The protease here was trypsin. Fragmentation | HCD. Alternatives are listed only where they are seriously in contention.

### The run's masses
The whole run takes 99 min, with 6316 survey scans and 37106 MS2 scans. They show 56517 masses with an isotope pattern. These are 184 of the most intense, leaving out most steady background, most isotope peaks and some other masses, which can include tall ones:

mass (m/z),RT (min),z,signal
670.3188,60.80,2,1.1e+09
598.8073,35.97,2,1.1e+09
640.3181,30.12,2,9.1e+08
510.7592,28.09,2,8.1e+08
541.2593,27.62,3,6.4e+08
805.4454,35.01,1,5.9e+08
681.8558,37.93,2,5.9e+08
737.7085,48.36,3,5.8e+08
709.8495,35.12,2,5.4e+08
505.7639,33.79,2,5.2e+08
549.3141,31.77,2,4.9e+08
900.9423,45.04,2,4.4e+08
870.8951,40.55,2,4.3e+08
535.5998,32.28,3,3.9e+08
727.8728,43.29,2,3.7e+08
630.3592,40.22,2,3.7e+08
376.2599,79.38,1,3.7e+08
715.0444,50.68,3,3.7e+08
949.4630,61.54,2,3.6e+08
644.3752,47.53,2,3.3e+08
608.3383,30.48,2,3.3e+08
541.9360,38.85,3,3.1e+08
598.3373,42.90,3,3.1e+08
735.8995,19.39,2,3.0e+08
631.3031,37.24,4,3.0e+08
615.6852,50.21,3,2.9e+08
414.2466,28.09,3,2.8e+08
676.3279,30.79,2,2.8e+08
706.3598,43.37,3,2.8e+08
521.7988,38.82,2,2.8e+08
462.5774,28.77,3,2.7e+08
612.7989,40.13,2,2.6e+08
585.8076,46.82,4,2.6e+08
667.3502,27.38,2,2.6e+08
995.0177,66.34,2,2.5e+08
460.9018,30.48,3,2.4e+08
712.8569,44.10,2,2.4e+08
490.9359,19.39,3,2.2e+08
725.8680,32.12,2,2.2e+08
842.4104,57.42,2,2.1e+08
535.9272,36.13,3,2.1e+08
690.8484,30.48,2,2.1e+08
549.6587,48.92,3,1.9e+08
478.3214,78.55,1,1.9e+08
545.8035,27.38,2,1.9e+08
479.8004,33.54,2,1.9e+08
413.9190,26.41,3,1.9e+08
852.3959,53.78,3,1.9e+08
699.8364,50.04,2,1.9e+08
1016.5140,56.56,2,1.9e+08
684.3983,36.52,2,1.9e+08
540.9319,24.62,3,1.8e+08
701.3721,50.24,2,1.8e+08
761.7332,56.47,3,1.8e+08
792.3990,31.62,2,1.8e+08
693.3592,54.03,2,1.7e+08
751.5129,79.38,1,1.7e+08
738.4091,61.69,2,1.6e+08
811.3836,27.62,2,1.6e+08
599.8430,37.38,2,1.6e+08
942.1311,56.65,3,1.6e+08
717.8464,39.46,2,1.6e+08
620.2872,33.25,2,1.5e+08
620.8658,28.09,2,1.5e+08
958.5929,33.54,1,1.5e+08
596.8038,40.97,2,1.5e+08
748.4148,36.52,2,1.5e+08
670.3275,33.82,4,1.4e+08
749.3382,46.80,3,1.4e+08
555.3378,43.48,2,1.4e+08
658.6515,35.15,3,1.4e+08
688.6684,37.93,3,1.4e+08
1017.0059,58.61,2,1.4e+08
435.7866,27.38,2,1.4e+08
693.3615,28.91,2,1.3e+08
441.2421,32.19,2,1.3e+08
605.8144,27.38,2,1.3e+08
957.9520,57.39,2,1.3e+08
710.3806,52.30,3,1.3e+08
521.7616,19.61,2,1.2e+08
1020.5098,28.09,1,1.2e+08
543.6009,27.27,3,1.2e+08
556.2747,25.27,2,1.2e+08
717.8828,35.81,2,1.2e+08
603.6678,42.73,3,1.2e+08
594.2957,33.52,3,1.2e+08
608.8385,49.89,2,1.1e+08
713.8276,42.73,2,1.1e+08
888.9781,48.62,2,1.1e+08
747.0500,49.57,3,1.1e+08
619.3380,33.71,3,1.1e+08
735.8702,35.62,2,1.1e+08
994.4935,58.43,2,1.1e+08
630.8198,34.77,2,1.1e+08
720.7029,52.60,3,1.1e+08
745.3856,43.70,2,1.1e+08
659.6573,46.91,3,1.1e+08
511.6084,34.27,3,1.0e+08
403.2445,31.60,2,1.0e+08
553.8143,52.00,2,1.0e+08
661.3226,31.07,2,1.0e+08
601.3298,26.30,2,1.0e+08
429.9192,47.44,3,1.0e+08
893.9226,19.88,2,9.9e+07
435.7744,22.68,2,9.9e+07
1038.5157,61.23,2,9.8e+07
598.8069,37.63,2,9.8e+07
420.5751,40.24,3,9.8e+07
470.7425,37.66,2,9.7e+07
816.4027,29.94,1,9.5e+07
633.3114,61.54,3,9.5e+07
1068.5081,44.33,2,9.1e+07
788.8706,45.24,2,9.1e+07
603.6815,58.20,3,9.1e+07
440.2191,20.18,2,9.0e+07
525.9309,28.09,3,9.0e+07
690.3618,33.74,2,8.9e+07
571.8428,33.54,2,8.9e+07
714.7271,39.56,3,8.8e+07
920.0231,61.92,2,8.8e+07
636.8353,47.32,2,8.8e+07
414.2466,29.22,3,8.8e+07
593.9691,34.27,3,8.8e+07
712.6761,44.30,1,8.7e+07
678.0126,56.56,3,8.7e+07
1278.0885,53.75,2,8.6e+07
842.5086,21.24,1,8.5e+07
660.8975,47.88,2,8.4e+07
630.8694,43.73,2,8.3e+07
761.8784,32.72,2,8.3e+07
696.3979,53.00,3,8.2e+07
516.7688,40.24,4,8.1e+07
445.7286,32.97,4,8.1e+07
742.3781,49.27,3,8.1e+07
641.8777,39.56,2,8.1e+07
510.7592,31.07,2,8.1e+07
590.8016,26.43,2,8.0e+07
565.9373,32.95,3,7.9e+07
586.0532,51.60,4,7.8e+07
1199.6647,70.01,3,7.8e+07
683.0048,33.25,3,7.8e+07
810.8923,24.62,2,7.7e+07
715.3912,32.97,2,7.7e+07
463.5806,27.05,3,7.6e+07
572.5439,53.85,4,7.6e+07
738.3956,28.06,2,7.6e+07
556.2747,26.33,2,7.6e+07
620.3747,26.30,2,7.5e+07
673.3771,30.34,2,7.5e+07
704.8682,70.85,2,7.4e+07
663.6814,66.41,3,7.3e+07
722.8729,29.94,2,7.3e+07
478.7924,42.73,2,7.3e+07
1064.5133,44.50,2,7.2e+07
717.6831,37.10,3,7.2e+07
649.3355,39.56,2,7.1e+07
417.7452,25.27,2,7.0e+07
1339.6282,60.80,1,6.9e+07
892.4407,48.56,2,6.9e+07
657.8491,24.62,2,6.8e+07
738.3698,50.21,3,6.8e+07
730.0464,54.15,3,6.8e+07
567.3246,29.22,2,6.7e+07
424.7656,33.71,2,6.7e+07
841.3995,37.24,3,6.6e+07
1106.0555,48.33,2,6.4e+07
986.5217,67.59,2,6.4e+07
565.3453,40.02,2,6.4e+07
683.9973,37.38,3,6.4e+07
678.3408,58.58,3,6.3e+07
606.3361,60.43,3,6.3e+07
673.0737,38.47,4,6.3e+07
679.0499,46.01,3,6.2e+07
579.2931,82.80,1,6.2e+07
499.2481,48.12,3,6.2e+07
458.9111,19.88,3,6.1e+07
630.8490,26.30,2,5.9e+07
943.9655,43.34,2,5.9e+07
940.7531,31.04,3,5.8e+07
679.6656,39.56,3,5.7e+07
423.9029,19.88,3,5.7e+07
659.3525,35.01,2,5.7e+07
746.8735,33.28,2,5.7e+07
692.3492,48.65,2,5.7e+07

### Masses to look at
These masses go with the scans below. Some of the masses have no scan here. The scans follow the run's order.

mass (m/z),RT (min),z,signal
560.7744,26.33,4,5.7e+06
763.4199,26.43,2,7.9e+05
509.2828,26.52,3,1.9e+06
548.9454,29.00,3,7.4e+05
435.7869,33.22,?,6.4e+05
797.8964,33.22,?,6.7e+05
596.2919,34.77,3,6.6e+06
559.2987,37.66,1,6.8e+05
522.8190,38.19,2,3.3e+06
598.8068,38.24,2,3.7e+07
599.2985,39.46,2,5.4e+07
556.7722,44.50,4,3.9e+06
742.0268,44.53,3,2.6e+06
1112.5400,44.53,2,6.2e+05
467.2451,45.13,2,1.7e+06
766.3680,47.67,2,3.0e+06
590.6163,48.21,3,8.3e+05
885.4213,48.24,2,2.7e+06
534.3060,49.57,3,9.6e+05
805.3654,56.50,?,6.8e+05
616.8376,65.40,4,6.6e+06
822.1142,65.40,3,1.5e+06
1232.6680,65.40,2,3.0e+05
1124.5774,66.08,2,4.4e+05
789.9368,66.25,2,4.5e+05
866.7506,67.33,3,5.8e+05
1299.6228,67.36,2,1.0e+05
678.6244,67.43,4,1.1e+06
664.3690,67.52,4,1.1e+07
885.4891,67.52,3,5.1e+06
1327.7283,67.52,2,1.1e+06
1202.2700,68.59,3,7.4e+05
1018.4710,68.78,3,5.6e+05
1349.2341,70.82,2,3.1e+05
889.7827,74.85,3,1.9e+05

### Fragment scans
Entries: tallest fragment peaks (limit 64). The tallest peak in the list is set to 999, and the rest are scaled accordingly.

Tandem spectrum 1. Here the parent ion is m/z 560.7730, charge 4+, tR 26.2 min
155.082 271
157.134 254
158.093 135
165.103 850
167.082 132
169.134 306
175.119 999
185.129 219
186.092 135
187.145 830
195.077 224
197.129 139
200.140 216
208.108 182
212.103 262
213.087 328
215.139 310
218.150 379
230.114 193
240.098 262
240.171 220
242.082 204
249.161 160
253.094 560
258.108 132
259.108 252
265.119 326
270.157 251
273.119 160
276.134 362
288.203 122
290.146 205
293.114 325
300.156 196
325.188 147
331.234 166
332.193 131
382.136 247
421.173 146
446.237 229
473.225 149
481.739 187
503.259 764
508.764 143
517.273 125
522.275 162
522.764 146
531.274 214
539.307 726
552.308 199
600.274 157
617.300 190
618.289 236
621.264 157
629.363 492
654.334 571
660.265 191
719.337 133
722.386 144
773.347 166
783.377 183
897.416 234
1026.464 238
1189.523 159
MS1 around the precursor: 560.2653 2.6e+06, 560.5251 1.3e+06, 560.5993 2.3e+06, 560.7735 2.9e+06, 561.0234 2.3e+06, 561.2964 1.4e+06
Top candidate: DHDKPIQQVIAEM[+15.9949]TDGGVDR [85%]
Fragment assignments:
158.093,y1-NH3
175.119,y1
240.098,b4-NH3++
253.094,b2
273.119,y2-NH3
290.146,y2
446.237,y4
473.225,b8-NH3++
481.739,b8++
503.259,y5
522.764,b9-NH3++
531.274,b9++
600.274,y6-H2O
618.289,y6
719.337,y7

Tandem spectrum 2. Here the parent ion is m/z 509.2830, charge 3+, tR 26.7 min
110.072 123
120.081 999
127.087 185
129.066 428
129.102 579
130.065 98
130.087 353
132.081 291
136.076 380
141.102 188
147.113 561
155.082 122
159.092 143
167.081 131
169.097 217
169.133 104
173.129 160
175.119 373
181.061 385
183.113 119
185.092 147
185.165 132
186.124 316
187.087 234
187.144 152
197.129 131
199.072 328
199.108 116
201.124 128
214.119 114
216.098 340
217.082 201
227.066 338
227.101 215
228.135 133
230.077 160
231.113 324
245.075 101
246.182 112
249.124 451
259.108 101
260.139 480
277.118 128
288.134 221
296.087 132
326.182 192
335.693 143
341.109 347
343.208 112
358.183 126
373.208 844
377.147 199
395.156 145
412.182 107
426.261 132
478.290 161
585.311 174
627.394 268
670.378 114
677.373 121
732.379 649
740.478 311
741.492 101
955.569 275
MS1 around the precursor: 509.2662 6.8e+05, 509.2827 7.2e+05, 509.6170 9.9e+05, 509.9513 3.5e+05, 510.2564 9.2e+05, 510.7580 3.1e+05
Top candidate: EDNVISQIQRPVK [99%]
Fragment assignments:
129.102,y1-H2O
130.087,y1-NH3
147.113,y1
217.082,a2
227.066,b2-H2O
245.075,b2
246.182,y2
341.109,b3-H2O
426.261,y7-NH3++
478.290,y8++
627.394,y5
740.478,y6
955.569,y8

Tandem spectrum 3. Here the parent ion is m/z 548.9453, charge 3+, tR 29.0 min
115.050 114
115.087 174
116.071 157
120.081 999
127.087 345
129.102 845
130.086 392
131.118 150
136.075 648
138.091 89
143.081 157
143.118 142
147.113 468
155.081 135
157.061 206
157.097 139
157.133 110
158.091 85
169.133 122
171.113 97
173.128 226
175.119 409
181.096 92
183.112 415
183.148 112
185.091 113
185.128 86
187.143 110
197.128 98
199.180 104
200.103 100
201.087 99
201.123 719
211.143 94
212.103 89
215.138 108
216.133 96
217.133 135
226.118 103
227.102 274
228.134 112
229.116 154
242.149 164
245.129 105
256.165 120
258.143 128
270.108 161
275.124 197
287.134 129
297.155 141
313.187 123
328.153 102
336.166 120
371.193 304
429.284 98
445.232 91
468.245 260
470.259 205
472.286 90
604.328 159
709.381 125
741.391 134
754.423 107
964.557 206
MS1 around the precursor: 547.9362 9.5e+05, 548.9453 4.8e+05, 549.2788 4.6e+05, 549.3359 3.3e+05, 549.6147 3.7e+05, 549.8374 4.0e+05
Top candidate: EVLQAAEYHAESGLK [90%]
Fragment assignments:
129.102,y1-H2O
130.086,y1-NH3
136.075,Imm-Y
147.113,y1
201.123,a2
229.116,b2
258.143,y5-H2O++
313.187,int LQA
371.193,y7++
470.259,b4
604.328,y6
741.391,b7

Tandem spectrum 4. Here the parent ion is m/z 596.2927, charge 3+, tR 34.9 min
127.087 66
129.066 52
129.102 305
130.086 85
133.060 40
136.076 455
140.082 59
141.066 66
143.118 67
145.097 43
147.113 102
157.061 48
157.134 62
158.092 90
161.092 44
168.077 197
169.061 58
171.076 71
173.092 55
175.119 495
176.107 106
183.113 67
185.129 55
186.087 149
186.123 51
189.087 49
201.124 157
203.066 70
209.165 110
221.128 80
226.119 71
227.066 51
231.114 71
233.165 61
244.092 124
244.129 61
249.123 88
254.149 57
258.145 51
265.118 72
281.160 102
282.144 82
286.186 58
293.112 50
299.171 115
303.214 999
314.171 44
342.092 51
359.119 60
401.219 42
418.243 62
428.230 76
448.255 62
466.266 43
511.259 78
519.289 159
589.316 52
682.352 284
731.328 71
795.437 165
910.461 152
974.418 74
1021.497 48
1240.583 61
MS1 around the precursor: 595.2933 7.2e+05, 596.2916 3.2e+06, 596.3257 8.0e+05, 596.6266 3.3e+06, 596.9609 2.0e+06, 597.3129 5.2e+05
Top candidate: QGLFTSDQDLYTDKR [99%]
Fragment assignments:
136.076,Imm-Y
158.092,a2
161.092,int TS-CO
168.077,b2-H2O
169.061,b2-NH3
171.076,int TS-H2O
175.119,y1
186.087,b2
189.087,int TS
203.066,int SD
221.128,int FT-CO
231.114,int FT-H2O
244.092,int DQ
244.129,int DK
249.123,int FT
265.118,int YT
281.160,b3-H2O
282.144,b3-NH3
286.186,y2-NH3
299.171,b3
303.214,y2
359.119,int DQD
418.243,y3
428.230,b4-H2O
519.289,y4
682.352,y5
795.437,y6
910.461,y7
974.418,b9-H2O
1021.497,y8-NH3
1240.583,y10

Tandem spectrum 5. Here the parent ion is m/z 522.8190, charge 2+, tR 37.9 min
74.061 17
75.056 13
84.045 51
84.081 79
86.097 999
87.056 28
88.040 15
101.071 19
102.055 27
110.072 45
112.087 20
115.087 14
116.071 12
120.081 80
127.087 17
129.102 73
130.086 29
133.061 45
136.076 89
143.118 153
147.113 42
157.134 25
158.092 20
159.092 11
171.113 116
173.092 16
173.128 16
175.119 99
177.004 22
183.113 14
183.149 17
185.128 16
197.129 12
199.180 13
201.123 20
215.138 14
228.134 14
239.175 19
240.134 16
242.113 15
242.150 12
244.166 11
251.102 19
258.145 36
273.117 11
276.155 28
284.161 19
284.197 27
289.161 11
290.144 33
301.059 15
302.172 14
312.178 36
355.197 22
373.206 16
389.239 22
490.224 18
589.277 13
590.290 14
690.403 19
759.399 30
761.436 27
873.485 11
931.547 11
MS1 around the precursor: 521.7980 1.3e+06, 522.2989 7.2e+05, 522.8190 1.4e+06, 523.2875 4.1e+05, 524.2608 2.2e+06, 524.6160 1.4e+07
Top candidate: LGLATSLIEK [99%]
Fragment assignments:
74.061,Imm-T
84.045,Imm-E-H2O
84.081,Imm-K-NH3
86.097,Imm-L/I
102.055,Imm-E
129.102,y1-H2O
130.086,y1-NH3
143.118,a2
147.113,y1
157.134,int LA-CO
171.113,b2
173.092,int AT
173.128,int SL-CO
183.113,int SL-H2O
185.128,int LA
201.123,int SL
242.150,int GLA
258.145,y2-H2O
276.155,y2
284.161,int TSL-H2O
284.197,b3
302.172,int TSL
373.206,int LATS
389.239,y3
690.403,y6
761.436,y7
931.547,y9

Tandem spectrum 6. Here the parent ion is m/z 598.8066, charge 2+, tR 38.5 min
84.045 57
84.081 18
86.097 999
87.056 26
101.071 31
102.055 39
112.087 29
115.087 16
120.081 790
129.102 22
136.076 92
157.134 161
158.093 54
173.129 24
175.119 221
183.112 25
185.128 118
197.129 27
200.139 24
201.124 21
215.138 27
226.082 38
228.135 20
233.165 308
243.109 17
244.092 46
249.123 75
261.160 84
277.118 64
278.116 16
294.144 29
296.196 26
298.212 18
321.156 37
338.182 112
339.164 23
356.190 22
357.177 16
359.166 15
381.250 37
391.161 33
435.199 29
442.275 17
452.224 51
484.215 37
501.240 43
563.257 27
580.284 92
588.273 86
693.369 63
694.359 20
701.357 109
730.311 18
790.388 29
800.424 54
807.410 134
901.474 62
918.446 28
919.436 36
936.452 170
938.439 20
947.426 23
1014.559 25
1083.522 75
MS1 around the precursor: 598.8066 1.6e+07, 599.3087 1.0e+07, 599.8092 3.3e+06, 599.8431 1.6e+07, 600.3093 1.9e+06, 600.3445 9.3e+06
Top candidate: IFENLQNYR [50%]; else LFENLQNYR [50%]
These differ only by I and L, which have the same mass.
Fragment assignments (top candidate):
84.045,Imm-E-H2O
86.097,Imm-L/I
87.056,Imm-N
101.071,Imm-Q
102.055,Imm-E
112.087,Imm-R-NH3
120.081,Imm-F
136.076,Imm-Y
158.093,y1-NH3
175.119,y1
200.139,int NL-CO
226.082,int EN-H2O
228.135,int NL
233.165,a2
243.109,int QN
244.092,int EN
249.123,int FE-CO
261.160,b2
277.118,int FE
278.116,int NY
321.156,y2-NH3
338.182,y2
339.164,int ENL-H2O
356.190,int NLQ
357.177,int ENL
391.161,int FEN
435.199,y3-NH3
452.224,y3
563.257,y4-NH3
580.284,y4
693.369,y5
790.388,y6-NH3
807.410,y6
918.446,y7-H2O
936.452,y7
1083.522,y8

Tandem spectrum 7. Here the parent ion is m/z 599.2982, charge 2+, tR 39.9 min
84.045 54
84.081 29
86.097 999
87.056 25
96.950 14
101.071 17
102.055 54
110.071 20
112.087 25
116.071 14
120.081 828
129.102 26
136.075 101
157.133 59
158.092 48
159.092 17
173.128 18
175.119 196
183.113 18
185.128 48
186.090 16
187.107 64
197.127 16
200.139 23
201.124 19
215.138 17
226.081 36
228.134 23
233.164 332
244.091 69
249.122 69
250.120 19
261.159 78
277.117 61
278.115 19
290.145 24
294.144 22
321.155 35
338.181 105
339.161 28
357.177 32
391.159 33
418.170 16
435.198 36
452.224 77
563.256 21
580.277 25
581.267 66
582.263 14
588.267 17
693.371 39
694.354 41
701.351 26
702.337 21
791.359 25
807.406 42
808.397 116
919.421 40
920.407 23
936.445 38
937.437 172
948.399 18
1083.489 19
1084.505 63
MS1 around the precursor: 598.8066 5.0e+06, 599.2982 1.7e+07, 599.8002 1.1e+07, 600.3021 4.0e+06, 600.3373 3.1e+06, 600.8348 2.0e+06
Top candidate: IFENLQ[+0.9840]NYR [50%]; else LFENLQ[+0.9840]NYR [50%]
These differ only by I and L, which have the same mass.
Fragment assignments (top candidate):
84.045,Imm-E-H2O
86.097,Imm-L/I
87.056,Imm-N
102.055,Imm-E
112.087,Imm-R-NH3
120.081,Imm-F
136.075,Imm-Y
158.092,y1-NH3
175.119,y1
200.139,int NL-CO
226.081,int EN-H2O
228.134,int NL
233.164,a2
244.091,int EN
249.122,int FE-CO
250.120,int NY-CO
261.159,b2
277.117,int FE
278.115,int NY
321.155,y2-NH3
338.181,y2
357.177,int ENL
391.159,int FEN
435.198,y3-NH3
452.224,y3
563.256,y4-H2O
581.267,y4
694.354,y5
791.359,y6-NH3
808.397,y6
919.421,y7-H2O
920.407,y7-NH3
937.437,y7
1084.505,y8

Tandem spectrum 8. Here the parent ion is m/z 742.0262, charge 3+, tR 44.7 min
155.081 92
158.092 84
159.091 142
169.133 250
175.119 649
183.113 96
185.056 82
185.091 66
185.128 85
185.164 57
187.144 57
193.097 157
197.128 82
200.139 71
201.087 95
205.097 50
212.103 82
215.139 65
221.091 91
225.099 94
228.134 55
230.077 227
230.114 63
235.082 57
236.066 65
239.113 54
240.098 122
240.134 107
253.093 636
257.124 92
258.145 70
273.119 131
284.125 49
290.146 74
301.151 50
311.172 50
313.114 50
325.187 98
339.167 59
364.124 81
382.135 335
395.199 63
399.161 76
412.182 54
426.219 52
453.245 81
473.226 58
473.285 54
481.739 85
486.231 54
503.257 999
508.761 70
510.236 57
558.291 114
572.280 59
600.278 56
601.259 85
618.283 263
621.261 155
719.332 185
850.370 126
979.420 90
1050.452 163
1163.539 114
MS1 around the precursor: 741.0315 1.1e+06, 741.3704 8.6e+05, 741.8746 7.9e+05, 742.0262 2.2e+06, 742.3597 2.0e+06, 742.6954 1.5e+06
Against scan 1, the neutral mass is about 16.01 Da lighter. Recurring here: that scan's b2, b8++, y1, y2, y5, y6 and y7.
Top candidate: DHDKPIQQVIAEMTDGGVDR [99%]
Fragment assignments:
158.092,y1-NH3
175.119,y1
185.128,int IA
200.139,int QV-CO
201.087,int AE
225.099,a2
228.134,int QV
230.077,int DGG
235.082,b2-H2O
240.098,b4-NH3++
253.093,b2
257.124,int QQ
273.119,y2-NH3
290.146,y2
473.226,b8-NH3++
481.739,b8++
486.231,y5-NH3
503.257,y5
600.278,y6-H2O
601.259,y6-NH3
618.283,y6
719.332,y7
850.370,y8
979.420,y9
1050.452,y10
1163.539,y11

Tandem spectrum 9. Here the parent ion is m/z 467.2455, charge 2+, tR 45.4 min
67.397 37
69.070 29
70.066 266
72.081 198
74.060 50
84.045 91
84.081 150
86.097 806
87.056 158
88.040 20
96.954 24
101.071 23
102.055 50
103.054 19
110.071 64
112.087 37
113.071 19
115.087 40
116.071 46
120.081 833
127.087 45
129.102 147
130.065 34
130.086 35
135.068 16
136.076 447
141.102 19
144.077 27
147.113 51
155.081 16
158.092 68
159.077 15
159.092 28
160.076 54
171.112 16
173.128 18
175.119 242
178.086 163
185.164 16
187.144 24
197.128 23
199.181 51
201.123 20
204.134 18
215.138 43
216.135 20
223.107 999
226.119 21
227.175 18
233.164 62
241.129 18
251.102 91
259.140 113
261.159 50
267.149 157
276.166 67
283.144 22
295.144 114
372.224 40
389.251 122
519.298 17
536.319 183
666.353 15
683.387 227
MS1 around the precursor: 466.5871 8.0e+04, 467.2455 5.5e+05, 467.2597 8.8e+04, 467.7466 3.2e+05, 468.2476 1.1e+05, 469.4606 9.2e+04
Top candidate: SYFFLTR [98%]
Fragment assignments:
74.060,Imm-T
86.097,Imm-L/I
112.087,Imm-R-NH3
120.081,Imm-F
136.076,Imm-Y
158.092,y1-NH3
175.119,y1
187.144,int LT-CO
197.128,int LT-H2O
215.138,int LT
223.107,a2
233.164,int FL-CO
251.102,b2
259.140,y2-NH3
261.159,int FL
267.149,int FF-CO
276.166,y2
295.144,int FF
372.224,y3-NH3
389.251,y3
519.298,y4-NH3
536.319,y4
683.387,y5

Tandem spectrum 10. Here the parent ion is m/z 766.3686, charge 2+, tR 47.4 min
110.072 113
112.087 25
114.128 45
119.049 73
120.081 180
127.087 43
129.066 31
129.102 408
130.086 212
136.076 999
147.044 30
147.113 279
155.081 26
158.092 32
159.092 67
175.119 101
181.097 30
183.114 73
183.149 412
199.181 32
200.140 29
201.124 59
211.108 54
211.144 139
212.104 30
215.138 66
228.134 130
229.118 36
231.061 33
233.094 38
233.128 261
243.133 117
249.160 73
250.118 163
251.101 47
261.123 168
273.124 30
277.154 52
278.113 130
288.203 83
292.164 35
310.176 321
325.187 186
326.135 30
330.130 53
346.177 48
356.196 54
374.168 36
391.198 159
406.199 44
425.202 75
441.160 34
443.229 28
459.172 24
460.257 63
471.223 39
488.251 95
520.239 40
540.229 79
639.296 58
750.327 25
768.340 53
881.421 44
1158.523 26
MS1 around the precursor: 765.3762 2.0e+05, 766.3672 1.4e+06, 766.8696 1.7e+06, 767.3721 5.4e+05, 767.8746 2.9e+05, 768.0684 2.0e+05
Top candidate: YPINYIEVDDYK [99%]
Fragment assignments:
129.102,y1-H2O
130.086,y1-NH3
136.076,Imm-Y
147.113,y1
183.149,int PI-CO
200.140,int IN-CO
201.124,int EV-CO
211.108,int EV-H2O
211.144,int PI
215.138,int IE-CO
228.134,int IN
229.118,int EV
231.061,int DD
233.128,a2
243.133,int IE
249.160,int YI-CO
250.118,int NY-CO
261.123,b2
277.154,int YI
278.113,int NY
292.164,y2-H2O
310.176,y2
325.187,int PIN
330.130,int VDD
356.196,b3-H2O
391.198,int INY
406.199,int YIE
425.202,y3
459.172,int EVDD
460.257,a4
471.223,b4-NH3
488.251,b4
520.239,int NYIE
540.229,y4
639.296,y5
750.327,y6-H2O
768.340,y6
881.421,y7
1158.523,y9

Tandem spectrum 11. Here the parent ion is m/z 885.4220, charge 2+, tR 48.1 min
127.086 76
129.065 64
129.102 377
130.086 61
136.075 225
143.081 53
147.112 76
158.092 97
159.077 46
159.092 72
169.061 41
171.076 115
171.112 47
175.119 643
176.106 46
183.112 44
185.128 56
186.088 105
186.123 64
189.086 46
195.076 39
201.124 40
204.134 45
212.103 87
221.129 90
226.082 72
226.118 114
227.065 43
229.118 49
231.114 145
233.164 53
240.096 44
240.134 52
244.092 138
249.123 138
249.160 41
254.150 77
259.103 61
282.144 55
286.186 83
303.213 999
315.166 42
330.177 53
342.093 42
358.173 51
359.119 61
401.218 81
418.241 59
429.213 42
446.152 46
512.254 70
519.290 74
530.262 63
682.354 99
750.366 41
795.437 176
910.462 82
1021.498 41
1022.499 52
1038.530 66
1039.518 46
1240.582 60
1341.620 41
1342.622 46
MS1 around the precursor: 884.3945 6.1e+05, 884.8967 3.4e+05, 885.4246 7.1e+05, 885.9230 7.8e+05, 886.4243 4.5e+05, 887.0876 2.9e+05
Compared with scan 4, the neutral mass is about 17.03 Da lighter. Recurring here: scan 4's y1, y2, y3, y4, y5, y6, y7 and y10. Shifted by that mass: scan 4's b2 to 169.061, b3 to 282.144.
Top candidate: [-17.0265]-QGLFTSDQDLYTDKR [99%]
Fragment assignments:
136.075,Imm-Y
158.092,y1-NH3
169.061,b2
171.076,int TS-H2O
171.112,int GL
175.119,y1
189.086,int TS
201.124,int DL-CO
221.129,int FT-CO
229.118,int DL
231.114,int FT-H2O
244.092,int DQ
249.123,int FT
254.150,a3
282.144,b3
286.186,y2-NH3
303.213,y2
359.119,int DQD
401.218,y3-NH3
418.241,y3
429.213,b4
446.152,int SDQD
512.254,b5-H2O
519.290,y4
530.262,b5
682.354,y5
795.437,y6
910.462,y7
1021.498,y8-NH3
1022.499,y8-NH3 M+1
1038.530,y8
1240.582,y10
1341.620,y11
1342.622,y11 M+1

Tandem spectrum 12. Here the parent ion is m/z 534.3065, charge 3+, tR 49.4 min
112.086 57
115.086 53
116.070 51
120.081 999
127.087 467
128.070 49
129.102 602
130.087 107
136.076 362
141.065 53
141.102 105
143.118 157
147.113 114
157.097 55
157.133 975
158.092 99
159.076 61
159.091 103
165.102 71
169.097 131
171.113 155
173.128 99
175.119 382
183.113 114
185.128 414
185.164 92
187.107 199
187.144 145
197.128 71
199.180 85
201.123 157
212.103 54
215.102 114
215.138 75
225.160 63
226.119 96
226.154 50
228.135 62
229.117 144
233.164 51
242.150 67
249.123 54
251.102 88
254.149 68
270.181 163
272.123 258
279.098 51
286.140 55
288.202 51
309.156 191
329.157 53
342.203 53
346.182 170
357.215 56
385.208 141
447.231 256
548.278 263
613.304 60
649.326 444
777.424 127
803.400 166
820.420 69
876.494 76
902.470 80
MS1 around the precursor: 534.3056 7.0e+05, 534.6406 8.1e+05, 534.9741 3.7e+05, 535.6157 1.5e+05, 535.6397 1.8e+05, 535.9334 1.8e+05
Top candidate: ALLDVGLVK[+43.0058]TTTGNR [70%]; else [+43.0058]-ALLDVGLVKTTTGNR [10%]
The peaks do not settle the modification site.
Fragment assignments (top candidate):
112.086,Imm-R-NH3
157.133,a2
158.092,y1-NH3
175.119,y1
185.128,b2
270.181,int VGL
272.123,int DVG
329.157,y3-NH3
342.203,int LLD
346.182,y3
385.208,int LDVG
447.231,y4
548.278,y5
649.326,y6
803.400,y7-NH3
820.420,y7
902.470,y8-NH3

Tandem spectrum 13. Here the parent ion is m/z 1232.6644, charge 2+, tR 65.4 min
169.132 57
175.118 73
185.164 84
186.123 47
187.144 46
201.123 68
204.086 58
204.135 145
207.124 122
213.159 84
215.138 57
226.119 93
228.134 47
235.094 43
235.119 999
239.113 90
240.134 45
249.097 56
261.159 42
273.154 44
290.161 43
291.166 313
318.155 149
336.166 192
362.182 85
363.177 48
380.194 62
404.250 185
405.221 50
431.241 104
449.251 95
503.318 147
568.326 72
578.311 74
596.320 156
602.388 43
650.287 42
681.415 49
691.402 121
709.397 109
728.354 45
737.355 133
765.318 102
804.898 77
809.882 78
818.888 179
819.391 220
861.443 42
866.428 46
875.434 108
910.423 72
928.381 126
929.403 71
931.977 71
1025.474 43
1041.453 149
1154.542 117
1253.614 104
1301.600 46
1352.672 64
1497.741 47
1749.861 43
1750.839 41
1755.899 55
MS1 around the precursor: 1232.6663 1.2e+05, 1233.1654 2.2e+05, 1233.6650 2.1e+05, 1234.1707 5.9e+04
Top candidate: PHTIFLPQHTDADYILVVLSGK [99%]
Fragment assignments:
185.164,int LV-CO
186.123,y2-H2O
187.144,int TI-CO
201.123,int LS
204.135,y2
207.124,a2
213.159,int LV
215.138,int TI
226.119,int PQ
235.119,b2
239.113,int HT
261.159,int IF
273.154,y3-H2O
291.166,y3
318.155,b3-H2O
336.166,b3
363.177,int PQH
404.250,y4
431.241,b4-H2O
449.251,b4
503.318,y5
568.326,a5
578.311,b5-H2O
596.320,b5
602.388,y6
650.287,int PQHTDA
691.402,b6-H2O
709.397,b6
728.354,b13-H2O++
737.355,b13++
809.882,b14-H2O++
818.888,b14++
819.391,b14++ M+1
866.428,b15-H2O++
875.434,b15++
931.977,b16++
1749.861,b15
1755.899,y16

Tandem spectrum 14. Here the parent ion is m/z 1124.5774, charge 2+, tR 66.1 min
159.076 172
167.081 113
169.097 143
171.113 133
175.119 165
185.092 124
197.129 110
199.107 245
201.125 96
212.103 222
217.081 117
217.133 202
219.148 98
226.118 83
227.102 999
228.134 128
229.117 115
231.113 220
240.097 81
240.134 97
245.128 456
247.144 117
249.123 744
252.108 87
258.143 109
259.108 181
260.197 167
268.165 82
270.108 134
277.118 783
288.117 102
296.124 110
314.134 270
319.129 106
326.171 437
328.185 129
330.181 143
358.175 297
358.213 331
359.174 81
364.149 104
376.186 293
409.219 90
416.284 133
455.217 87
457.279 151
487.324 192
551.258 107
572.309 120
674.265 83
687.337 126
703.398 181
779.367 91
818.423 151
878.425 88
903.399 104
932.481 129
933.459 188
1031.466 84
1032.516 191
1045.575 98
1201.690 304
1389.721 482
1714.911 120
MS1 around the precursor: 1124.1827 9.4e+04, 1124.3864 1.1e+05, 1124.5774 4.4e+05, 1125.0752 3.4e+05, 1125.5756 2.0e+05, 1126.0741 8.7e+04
Top candidate: EFVASPEVPFIVDDSEAGVLK [99%]
Fragment assignments:
228.134,int AGV
240.134,int VAS-H2O
249.123,a2
258.143,int VAS
259.108,b2-H2O
260.197,y2
270.108,int SEA-H2O
277.118,b2
288.117,int SEA
296.124,int SPE-H2O
314.134,int SPE
326.171,int PEV
328.185,int IVD
358.175,b3-H2O
358.213,int PFI
376.186,b3
416.284,y4
457.279,int VPFI
487.324,y5
572.309,int PFIVD
687.337,int PFIVDD
703.398,y7
818.423,y8
933.459,y9
1032.516,y10
1389.721,y13

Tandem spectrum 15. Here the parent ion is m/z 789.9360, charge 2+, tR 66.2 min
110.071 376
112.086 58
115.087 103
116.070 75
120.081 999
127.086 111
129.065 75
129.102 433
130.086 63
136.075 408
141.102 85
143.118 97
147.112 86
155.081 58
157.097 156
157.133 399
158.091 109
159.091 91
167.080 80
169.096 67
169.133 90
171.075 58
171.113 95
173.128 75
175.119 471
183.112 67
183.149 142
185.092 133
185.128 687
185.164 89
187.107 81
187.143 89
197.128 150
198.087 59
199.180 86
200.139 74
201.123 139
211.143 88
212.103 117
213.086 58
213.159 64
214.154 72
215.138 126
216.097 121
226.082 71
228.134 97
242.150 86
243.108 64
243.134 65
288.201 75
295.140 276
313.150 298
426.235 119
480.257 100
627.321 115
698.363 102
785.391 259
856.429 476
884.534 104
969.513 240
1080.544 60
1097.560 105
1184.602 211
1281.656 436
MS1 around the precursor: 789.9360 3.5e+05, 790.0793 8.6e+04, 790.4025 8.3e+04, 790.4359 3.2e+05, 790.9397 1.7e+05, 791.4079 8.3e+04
Top candidate: IALPSQLASAFSFAR [99%]
Fragment assignments:
112.086,Imm-R-NH3
120.081,Imm-F
157.097,int PS-CO
157.133,a2
158.091,y1-NH3
167.080,int PS-H2O
175.119,y1
183.149,int LP-CO
185.092,int PS
185.128,b2
198.087,int SQ-H2O
211.143,int LP
214.154,int QL-CO
216.097,int SQ
242.150,int QL
295.140,int PSQ-H2O
313.150,int PSQ
426.235,int LPSQ
480.257,y4
627.321,y5
698.363,y6
785.391,y7
856.429,y8
969.513,y9
1080.544,y10-NH3
1184.602,y11
1281.656,y12

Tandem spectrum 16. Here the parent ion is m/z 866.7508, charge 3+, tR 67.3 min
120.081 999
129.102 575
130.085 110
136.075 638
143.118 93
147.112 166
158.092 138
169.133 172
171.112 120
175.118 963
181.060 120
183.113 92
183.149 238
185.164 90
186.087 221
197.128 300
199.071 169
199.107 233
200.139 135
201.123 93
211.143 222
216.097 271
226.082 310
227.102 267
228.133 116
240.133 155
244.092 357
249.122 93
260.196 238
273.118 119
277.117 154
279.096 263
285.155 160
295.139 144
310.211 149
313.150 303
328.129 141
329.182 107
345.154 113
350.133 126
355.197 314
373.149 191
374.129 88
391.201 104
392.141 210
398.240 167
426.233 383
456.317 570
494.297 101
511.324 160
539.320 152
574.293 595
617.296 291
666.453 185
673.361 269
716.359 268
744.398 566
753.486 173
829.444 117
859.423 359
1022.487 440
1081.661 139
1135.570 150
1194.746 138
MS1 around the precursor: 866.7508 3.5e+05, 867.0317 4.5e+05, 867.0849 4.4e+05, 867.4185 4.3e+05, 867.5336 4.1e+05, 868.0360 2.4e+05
Top candidate: ENFEDLPEKFDVIYDAVGQVDR [90%]
Fragment assignments:
120.081,Imm-F
136.075,Imm-Y
143.118,int AV-CO
158.092,y1-NH3
171.112,int AV
175.118,y1
186.087,int GQ
199.107,int PE-CO
200.139,int QV-CO
216.097,a2
226.082,b2-H2O
227.102,int PE
228.133,int QV
244.092,b2
249.122,int FE-CO
273.118,y2-NH3
277.117,int FE
279.096,int YD
285.155,int VGQ
350.133,int YDA
355.197,int PEK
373.149,b3-H2O
374.129,b3-NH3
392.141,int FED
574.293,y5
617.296,int PEKFD
673.361,y6
716.359,int PEKFDV
744.398,y7
859.423,y8
1022.487,y9
1135.570,y10
Probable second peptide in the scan: LPTNILSQISPLPVLK [z=2] - y1 147.112, b2 211.143, y2 260.196, b4 426.233, y4 456.317, b5 539.320, y6 666.453, y7 753.486, y10 1081.661, y11 1194.746

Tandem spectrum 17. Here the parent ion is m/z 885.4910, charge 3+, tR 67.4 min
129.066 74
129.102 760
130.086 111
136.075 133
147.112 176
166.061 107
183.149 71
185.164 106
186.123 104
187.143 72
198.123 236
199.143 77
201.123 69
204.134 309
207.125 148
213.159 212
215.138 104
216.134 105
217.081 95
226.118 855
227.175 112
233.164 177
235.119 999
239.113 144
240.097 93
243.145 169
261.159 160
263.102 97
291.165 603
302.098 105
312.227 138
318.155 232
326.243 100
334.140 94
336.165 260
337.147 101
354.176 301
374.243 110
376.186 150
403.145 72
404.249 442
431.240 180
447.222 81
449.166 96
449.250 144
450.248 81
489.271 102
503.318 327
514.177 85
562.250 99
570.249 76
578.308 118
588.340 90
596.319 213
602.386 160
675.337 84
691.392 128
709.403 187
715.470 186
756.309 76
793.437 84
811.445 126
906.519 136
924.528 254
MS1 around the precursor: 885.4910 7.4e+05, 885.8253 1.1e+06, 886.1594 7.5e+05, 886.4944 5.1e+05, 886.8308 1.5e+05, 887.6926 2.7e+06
Top candidate: SKPHTIFLPQQTDADFILVVLSGK [90%]
Fragment assignments:
129.102,y1-H2O
130.086,y1-NH3
147.112,y1
186.123,y2-H2O
198.123,b2-H2O
204.134,y2
216.134,b2
291.165,y3
302.098,int DAD
312.227,int LVV
318.155,int PHT-H2O
326.243,int ILV
334.140,int ADF
336.165,int PHT
354.176,int PQQ
374.243,int IFL
376.186,int DFI
403.145,int TDAD
404.249,y4
447.222,int ADFI
449.166,int DADF
449.250,int PHTI
450.248,b4
489.271,int DFIL
503.318,y5
570.249,int PQQTD
596.319,int PHTIF
602.386,y6
709.403,int PHTIFL
715.470,y7
793.437,b7-H2O
811.445,b7
906.519,b8-H2O
924.528,b8

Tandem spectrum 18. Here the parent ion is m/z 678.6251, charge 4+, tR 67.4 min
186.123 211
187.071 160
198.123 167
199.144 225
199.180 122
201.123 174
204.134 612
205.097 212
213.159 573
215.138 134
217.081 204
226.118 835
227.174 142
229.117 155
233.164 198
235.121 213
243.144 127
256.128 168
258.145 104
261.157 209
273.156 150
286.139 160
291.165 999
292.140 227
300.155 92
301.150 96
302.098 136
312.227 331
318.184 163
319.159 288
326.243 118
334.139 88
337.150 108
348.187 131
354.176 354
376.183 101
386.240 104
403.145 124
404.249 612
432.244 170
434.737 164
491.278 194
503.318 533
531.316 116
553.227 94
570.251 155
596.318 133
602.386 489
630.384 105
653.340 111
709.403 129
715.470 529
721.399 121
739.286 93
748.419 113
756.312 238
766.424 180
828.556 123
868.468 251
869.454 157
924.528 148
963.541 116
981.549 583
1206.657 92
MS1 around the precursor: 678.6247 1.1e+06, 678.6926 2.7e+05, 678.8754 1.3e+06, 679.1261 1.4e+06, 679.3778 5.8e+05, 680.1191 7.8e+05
Top candidate: SK[+57.0215]PHTIFLPQQTDADFILVVLSGK [30%]; else SKPH[+57.0215]TIFLPQQTDADFILVVLSGK [20%]; else [+57.0215]-SKPHTIFLPQQTDADFILVVLSGK [20%]
The peaks do not settle the modification site.
Fragment assignments (top candidate):
186.123,y2-H2O
187.071,int DA
198.123,int PQ-CO
199.144,int VV
199.180,int IL-CO
201.123,int LS
204.134,y2
213.159,int LV
215.138,int TI
217.081,int TD
226.118,int PQ
227.174,int IL
233.164,int IF-CO
256.128,b2-NH3
258.145,int LSG
261.157,int IF
273.156,b2
291.165,y3
302.098,int DAD
312.227,int LVV
326.243,int ILV
334.139,int ADF
354.176,int PQQ
386.240,y4-H2O
403.145,int TDAD
404.249,y4
434.737,b7++
491.278,b8++
503.318,y5
570.251,int PQQTD
596.318,int PHTIF
602.386,y6
709.403,int PHTIFL
715.470,y7
721.399,b6
828.556,y8
868.468,b7
963.541,b8-H2O
981.549,b8
1206.657,b10

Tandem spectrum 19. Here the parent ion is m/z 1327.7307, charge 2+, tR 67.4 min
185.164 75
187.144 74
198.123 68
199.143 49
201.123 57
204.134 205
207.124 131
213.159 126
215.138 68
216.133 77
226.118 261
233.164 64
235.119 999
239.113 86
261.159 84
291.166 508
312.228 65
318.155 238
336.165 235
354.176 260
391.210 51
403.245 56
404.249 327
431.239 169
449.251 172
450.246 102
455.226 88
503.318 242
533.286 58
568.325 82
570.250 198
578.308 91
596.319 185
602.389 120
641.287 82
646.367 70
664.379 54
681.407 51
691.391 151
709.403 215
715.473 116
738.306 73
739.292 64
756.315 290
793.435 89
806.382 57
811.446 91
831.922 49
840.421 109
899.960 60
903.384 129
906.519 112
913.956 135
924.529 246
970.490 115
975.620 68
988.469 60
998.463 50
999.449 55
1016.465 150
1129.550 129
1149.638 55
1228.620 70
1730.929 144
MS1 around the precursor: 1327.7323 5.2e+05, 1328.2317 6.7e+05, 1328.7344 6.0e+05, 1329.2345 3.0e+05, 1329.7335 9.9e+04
The same neutral mass as scan 17, in a different charge state and at about the same time. Shared peaks include scan 17's b7, b8, y2, y3, y4, y5, y6 and y7.
Top candidate: SKPHTIFLPQQTDADFILVVLSGK [99%]
Fragment assignments:
198.123,b2-H2O
204.134,y2
216.133,b2
291.166,y3
312.228,int LVV
318.155,int PHT-H2O
336.165,int PHT
354.176,int PQQ
404.249,y4
449.251,int PHTI
450.246,b4
455.226,int PQQT
503.318,y5
533.286,b5-H2O
570.250,int PQQTD
596.319,int PHTIF
602.389,y6
641.287,int PQQTDA
646.367,b6-H2O
664.379,b6
709.403,int PHTIFL
715.473,y7
793.435,b7-H2O
811.446,b7
840.421,b15++
906.519,b8-H2O
913.956,b16++
924.529,b8
970.490,b17++
975.620,y9
1149.638,b10
1730.929,y16

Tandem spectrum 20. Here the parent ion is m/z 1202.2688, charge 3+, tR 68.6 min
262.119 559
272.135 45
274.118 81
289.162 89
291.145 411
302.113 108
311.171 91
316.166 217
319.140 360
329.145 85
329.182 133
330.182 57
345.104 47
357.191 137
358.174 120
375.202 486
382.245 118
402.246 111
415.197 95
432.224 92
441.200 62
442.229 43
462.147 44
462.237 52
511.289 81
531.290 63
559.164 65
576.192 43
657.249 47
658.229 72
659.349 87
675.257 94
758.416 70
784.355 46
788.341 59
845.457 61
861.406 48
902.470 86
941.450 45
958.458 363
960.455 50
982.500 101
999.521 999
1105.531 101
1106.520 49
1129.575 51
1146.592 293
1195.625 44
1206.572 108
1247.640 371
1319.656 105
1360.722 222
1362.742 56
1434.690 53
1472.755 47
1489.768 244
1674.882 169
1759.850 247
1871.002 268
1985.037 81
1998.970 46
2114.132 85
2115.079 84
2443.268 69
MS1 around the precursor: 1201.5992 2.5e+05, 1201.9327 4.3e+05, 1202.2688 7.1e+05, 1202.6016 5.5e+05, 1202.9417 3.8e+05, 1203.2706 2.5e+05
Top candidate: NFLSGSDDNVISQIENPVK[+58.0055]ELTFPGSVQEINR [70%]
Fragment assignments:
262.119,b2
272.135,y2-NH3
289.162,y2
311.171,int NPV
329.145,int DNV
329.182,int ISQ
330.182,y5++
345.104,int DDN
357.191,b3-H2O
358.174,b3-NH3
375.202,b3
402.246,y3
442.229,int DNVI
462.237,b4
531.290,y4
659.349,y5
758.416,y6
845.457,y7
902.470,y8
982.500,y9-NH3
999.521,y9
1129.575,y10-NH3
1146.592,y10
1247.640,y11
1360.722,y12
1472.755,y13-NH3
1489.768,y13
2115.079,y18
2443.268,y21

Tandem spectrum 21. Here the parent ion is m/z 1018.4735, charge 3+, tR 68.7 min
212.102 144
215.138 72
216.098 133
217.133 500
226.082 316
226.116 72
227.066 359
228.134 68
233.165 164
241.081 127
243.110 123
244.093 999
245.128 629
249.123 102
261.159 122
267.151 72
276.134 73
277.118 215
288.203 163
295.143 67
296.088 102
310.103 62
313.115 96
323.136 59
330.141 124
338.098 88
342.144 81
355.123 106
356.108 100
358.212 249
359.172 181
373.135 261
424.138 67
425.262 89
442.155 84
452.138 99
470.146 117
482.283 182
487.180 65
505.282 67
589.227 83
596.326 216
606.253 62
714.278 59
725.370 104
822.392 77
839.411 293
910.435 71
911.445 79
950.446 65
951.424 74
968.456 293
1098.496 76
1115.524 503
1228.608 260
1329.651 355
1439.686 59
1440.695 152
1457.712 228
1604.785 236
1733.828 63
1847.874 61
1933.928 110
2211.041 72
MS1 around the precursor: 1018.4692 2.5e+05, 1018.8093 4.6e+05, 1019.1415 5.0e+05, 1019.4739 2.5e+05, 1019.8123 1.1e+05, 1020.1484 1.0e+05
Top candidate: DQENPFIFESNQFQTLFENENGHIR [99%]
Fragment assignments:
212.102,int NP
215.138,int TL
216.098,a2
217.133,int PF-CO
226.082,b2-H2O
227.066,b2-NH3
233.165,int FI-CO
243.110,int NQ
244.093,b2
245.128,int PF
249.123,int FE-CO
261.159,int FI
276.134,int QF
277.118,int FE
288.203,y2
330.141,int SNQ
355.123,b3-H2O
356.108,b3-NH3
358.212,int PFI
359.172,int NPF
373.135,b3
425.262,y3
482.283,y4
487.180,b4
505.282,int PFIF
596.326,y5
714.278,b6-NH3
725.370,y6
822.392,y7-NH3
839.411,y7
950.446,y8-H2O
951.424,y8-NH3
968.456,y8
1098.496,y9-NH3
1115.524,y9
1228.608,y10
1329.651,y11
1440.695,y12-NH3
1457.712,y12
1604.785,y13
1933.928,y16

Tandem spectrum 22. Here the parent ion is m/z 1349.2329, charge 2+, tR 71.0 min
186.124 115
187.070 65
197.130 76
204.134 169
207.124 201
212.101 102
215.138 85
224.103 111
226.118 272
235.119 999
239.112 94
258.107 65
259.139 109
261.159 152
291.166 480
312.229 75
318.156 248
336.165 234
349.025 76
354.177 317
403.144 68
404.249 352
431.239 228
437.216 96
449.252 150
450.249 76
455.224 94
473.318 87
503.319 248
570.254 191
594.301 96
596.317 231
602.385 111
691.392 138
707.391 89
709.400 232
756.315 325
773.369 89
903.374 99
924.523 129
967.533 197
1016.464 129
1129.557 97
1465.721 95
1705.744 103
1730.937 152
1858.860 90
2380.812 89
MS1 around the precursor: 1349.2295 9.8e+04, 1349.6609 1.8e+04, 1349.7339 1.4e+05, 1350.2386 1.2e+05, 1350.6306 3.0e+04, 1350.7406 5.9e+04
Top candidate: SK[+43.0058]PHTIFLPQQTDADFILVVLSGK [35%]
Fragment assignments:
186.124,y2-H2O
204.134,y2
259.139,b2
291.166,y3
312.229,int LVV
318.156,int PHT-H2O
336.165,int PHT
354.177,int PQQ
403.144,int TDAD
404.249,y4
449.252,int PHTI
455.224,int PQQT
503.319,y5
570.254,int PQQTD
594.301,b5
596.317,int PHTIF
602.385,y6
707.391,b6
709.400,int PHTIFL
967.533,b8
1730.937,y16

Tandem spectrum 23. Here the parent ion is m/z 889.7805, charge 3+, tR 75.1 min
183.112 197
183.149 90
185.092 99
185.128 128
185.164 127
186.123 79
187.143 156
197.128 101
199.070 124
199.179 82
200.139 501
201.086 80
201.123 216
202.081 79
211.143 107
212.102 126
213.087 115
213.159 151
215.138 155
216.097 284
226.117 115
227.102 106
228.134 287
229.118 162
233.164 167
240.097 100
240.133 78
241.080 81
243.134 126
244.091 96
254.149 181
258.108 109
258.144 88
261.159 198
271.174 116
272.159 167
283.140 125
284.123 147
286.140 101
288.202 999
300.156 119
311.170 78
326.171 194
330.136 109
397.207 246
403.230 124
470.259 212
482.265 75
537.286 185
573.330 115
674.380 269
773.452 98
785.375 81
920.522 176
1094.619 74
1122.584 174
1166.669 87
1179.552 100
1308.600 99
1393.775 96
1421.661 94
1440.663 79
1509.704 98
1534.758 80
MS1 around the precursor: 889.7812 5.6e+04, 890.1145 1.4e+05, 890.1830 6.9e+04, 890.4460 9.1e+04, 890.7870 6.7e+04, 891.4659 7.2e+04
Top candidate: TNNVADAVLFLASNDSDFVTGLDLR [90%]
Fragment assignments:
199.070,b2-NH3
216.097,b2
240.133,int VTG-H2O
254.149,int LAS-H2O
258.108,int ADA
258.144,int VTG
271.174,y2-NH3
272.159,int LAS
286.140,int VAD
288.202,y2
330.136,b3
403.230,y3
573.330,y5
674.380,y6
773.452,y7
785.375,b8
920.522,y8
1122.584,y10
1421.661,y13-NH3
1509.704,y14

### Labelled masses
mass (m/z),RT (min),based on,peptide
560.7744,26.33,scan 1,DHDKPIQQVIAEM[+15.9949]TDGGVDR
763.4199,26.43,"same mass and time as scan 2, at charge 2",EDNVISQIQRPVK
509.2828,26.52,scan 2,EDNVISQIQRPVK
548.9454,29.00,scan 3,EVLQAAEYHAESGLK
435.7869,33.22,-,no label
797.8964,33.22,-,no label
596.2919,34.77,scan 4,QGLFTSDQDLYTDKR
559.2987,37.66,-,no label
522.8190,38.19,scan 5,LGLATSLIEK
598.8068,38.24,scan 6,IFENLQNYR (I or L uncertain)
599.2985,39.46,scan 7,IFENLQ[+0.9840]NYR (I or L uncertain)
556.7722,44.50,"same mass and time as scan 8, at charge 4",DHDKPIQQVIAEMTDGGVDR
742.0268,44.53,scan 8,DHDKPIQQVIAEMTDGGVDR
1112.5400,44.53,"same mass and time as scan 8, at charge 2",DHDKPIQQVIAEMTDGGVDR
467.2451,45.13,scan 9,SYFFLTR
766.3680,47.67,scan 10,YPINYIEVDDYK
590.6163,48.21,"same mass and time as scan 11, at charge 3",[-17.0265]-QGLFTSDQDLYTDKR
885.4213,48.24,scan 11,[-17.0265]-QGLFTSDQDLYTDKR
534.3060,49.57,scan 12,ALLDVGLVK[+43.0058]TTTGNR (site uncertain)
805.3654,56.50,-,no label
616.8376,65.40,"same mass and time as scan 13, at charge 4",PHTIFLPQHTDADYILVVLSGK
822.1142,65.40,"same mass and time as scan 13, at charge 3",PHTIFLPQHTDADYILVVLSGK
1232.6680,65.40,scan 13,PHTIFLPQHTDADYILVVLSGK
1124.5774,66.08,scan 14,EFVASPEVPFIVDDSEAGVLK
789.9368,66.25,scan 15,IALPSQLASAFSFAR
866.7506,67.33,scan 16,ENFEDLPEKFDVIYDAVGQVDR
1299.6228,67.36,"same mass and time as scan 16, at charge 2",ENFEDLPEKFDVIYDAVGQVDR
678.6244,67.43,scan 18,SK[+57.0215]PHTIFLPQQTDADFILVVLSGK (only a guess)
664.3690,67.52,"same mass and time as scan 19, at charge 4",SKPHTIFLPQQTDADFILVVLSGK
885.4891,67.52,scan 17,SKPHTIFLPQQTDADFILVVLSGK
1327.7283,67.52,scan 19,SKPHTIFLPQQTDADFILVVLSGK
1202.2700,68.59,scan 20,NFLSGSDDNVISQIENPVK[+58.0055]ELTFPGSVQEINR (uncertain)
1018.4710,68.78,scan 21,DQENPFIFESNQFQTLFENENGHIR
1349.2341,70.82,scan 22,SK[+43.0058]PHTIFLPQQTDADFILVVLSGK (only a guess)
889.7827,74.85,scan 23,TNNVADAVLFLASNDSDFVTGLDLR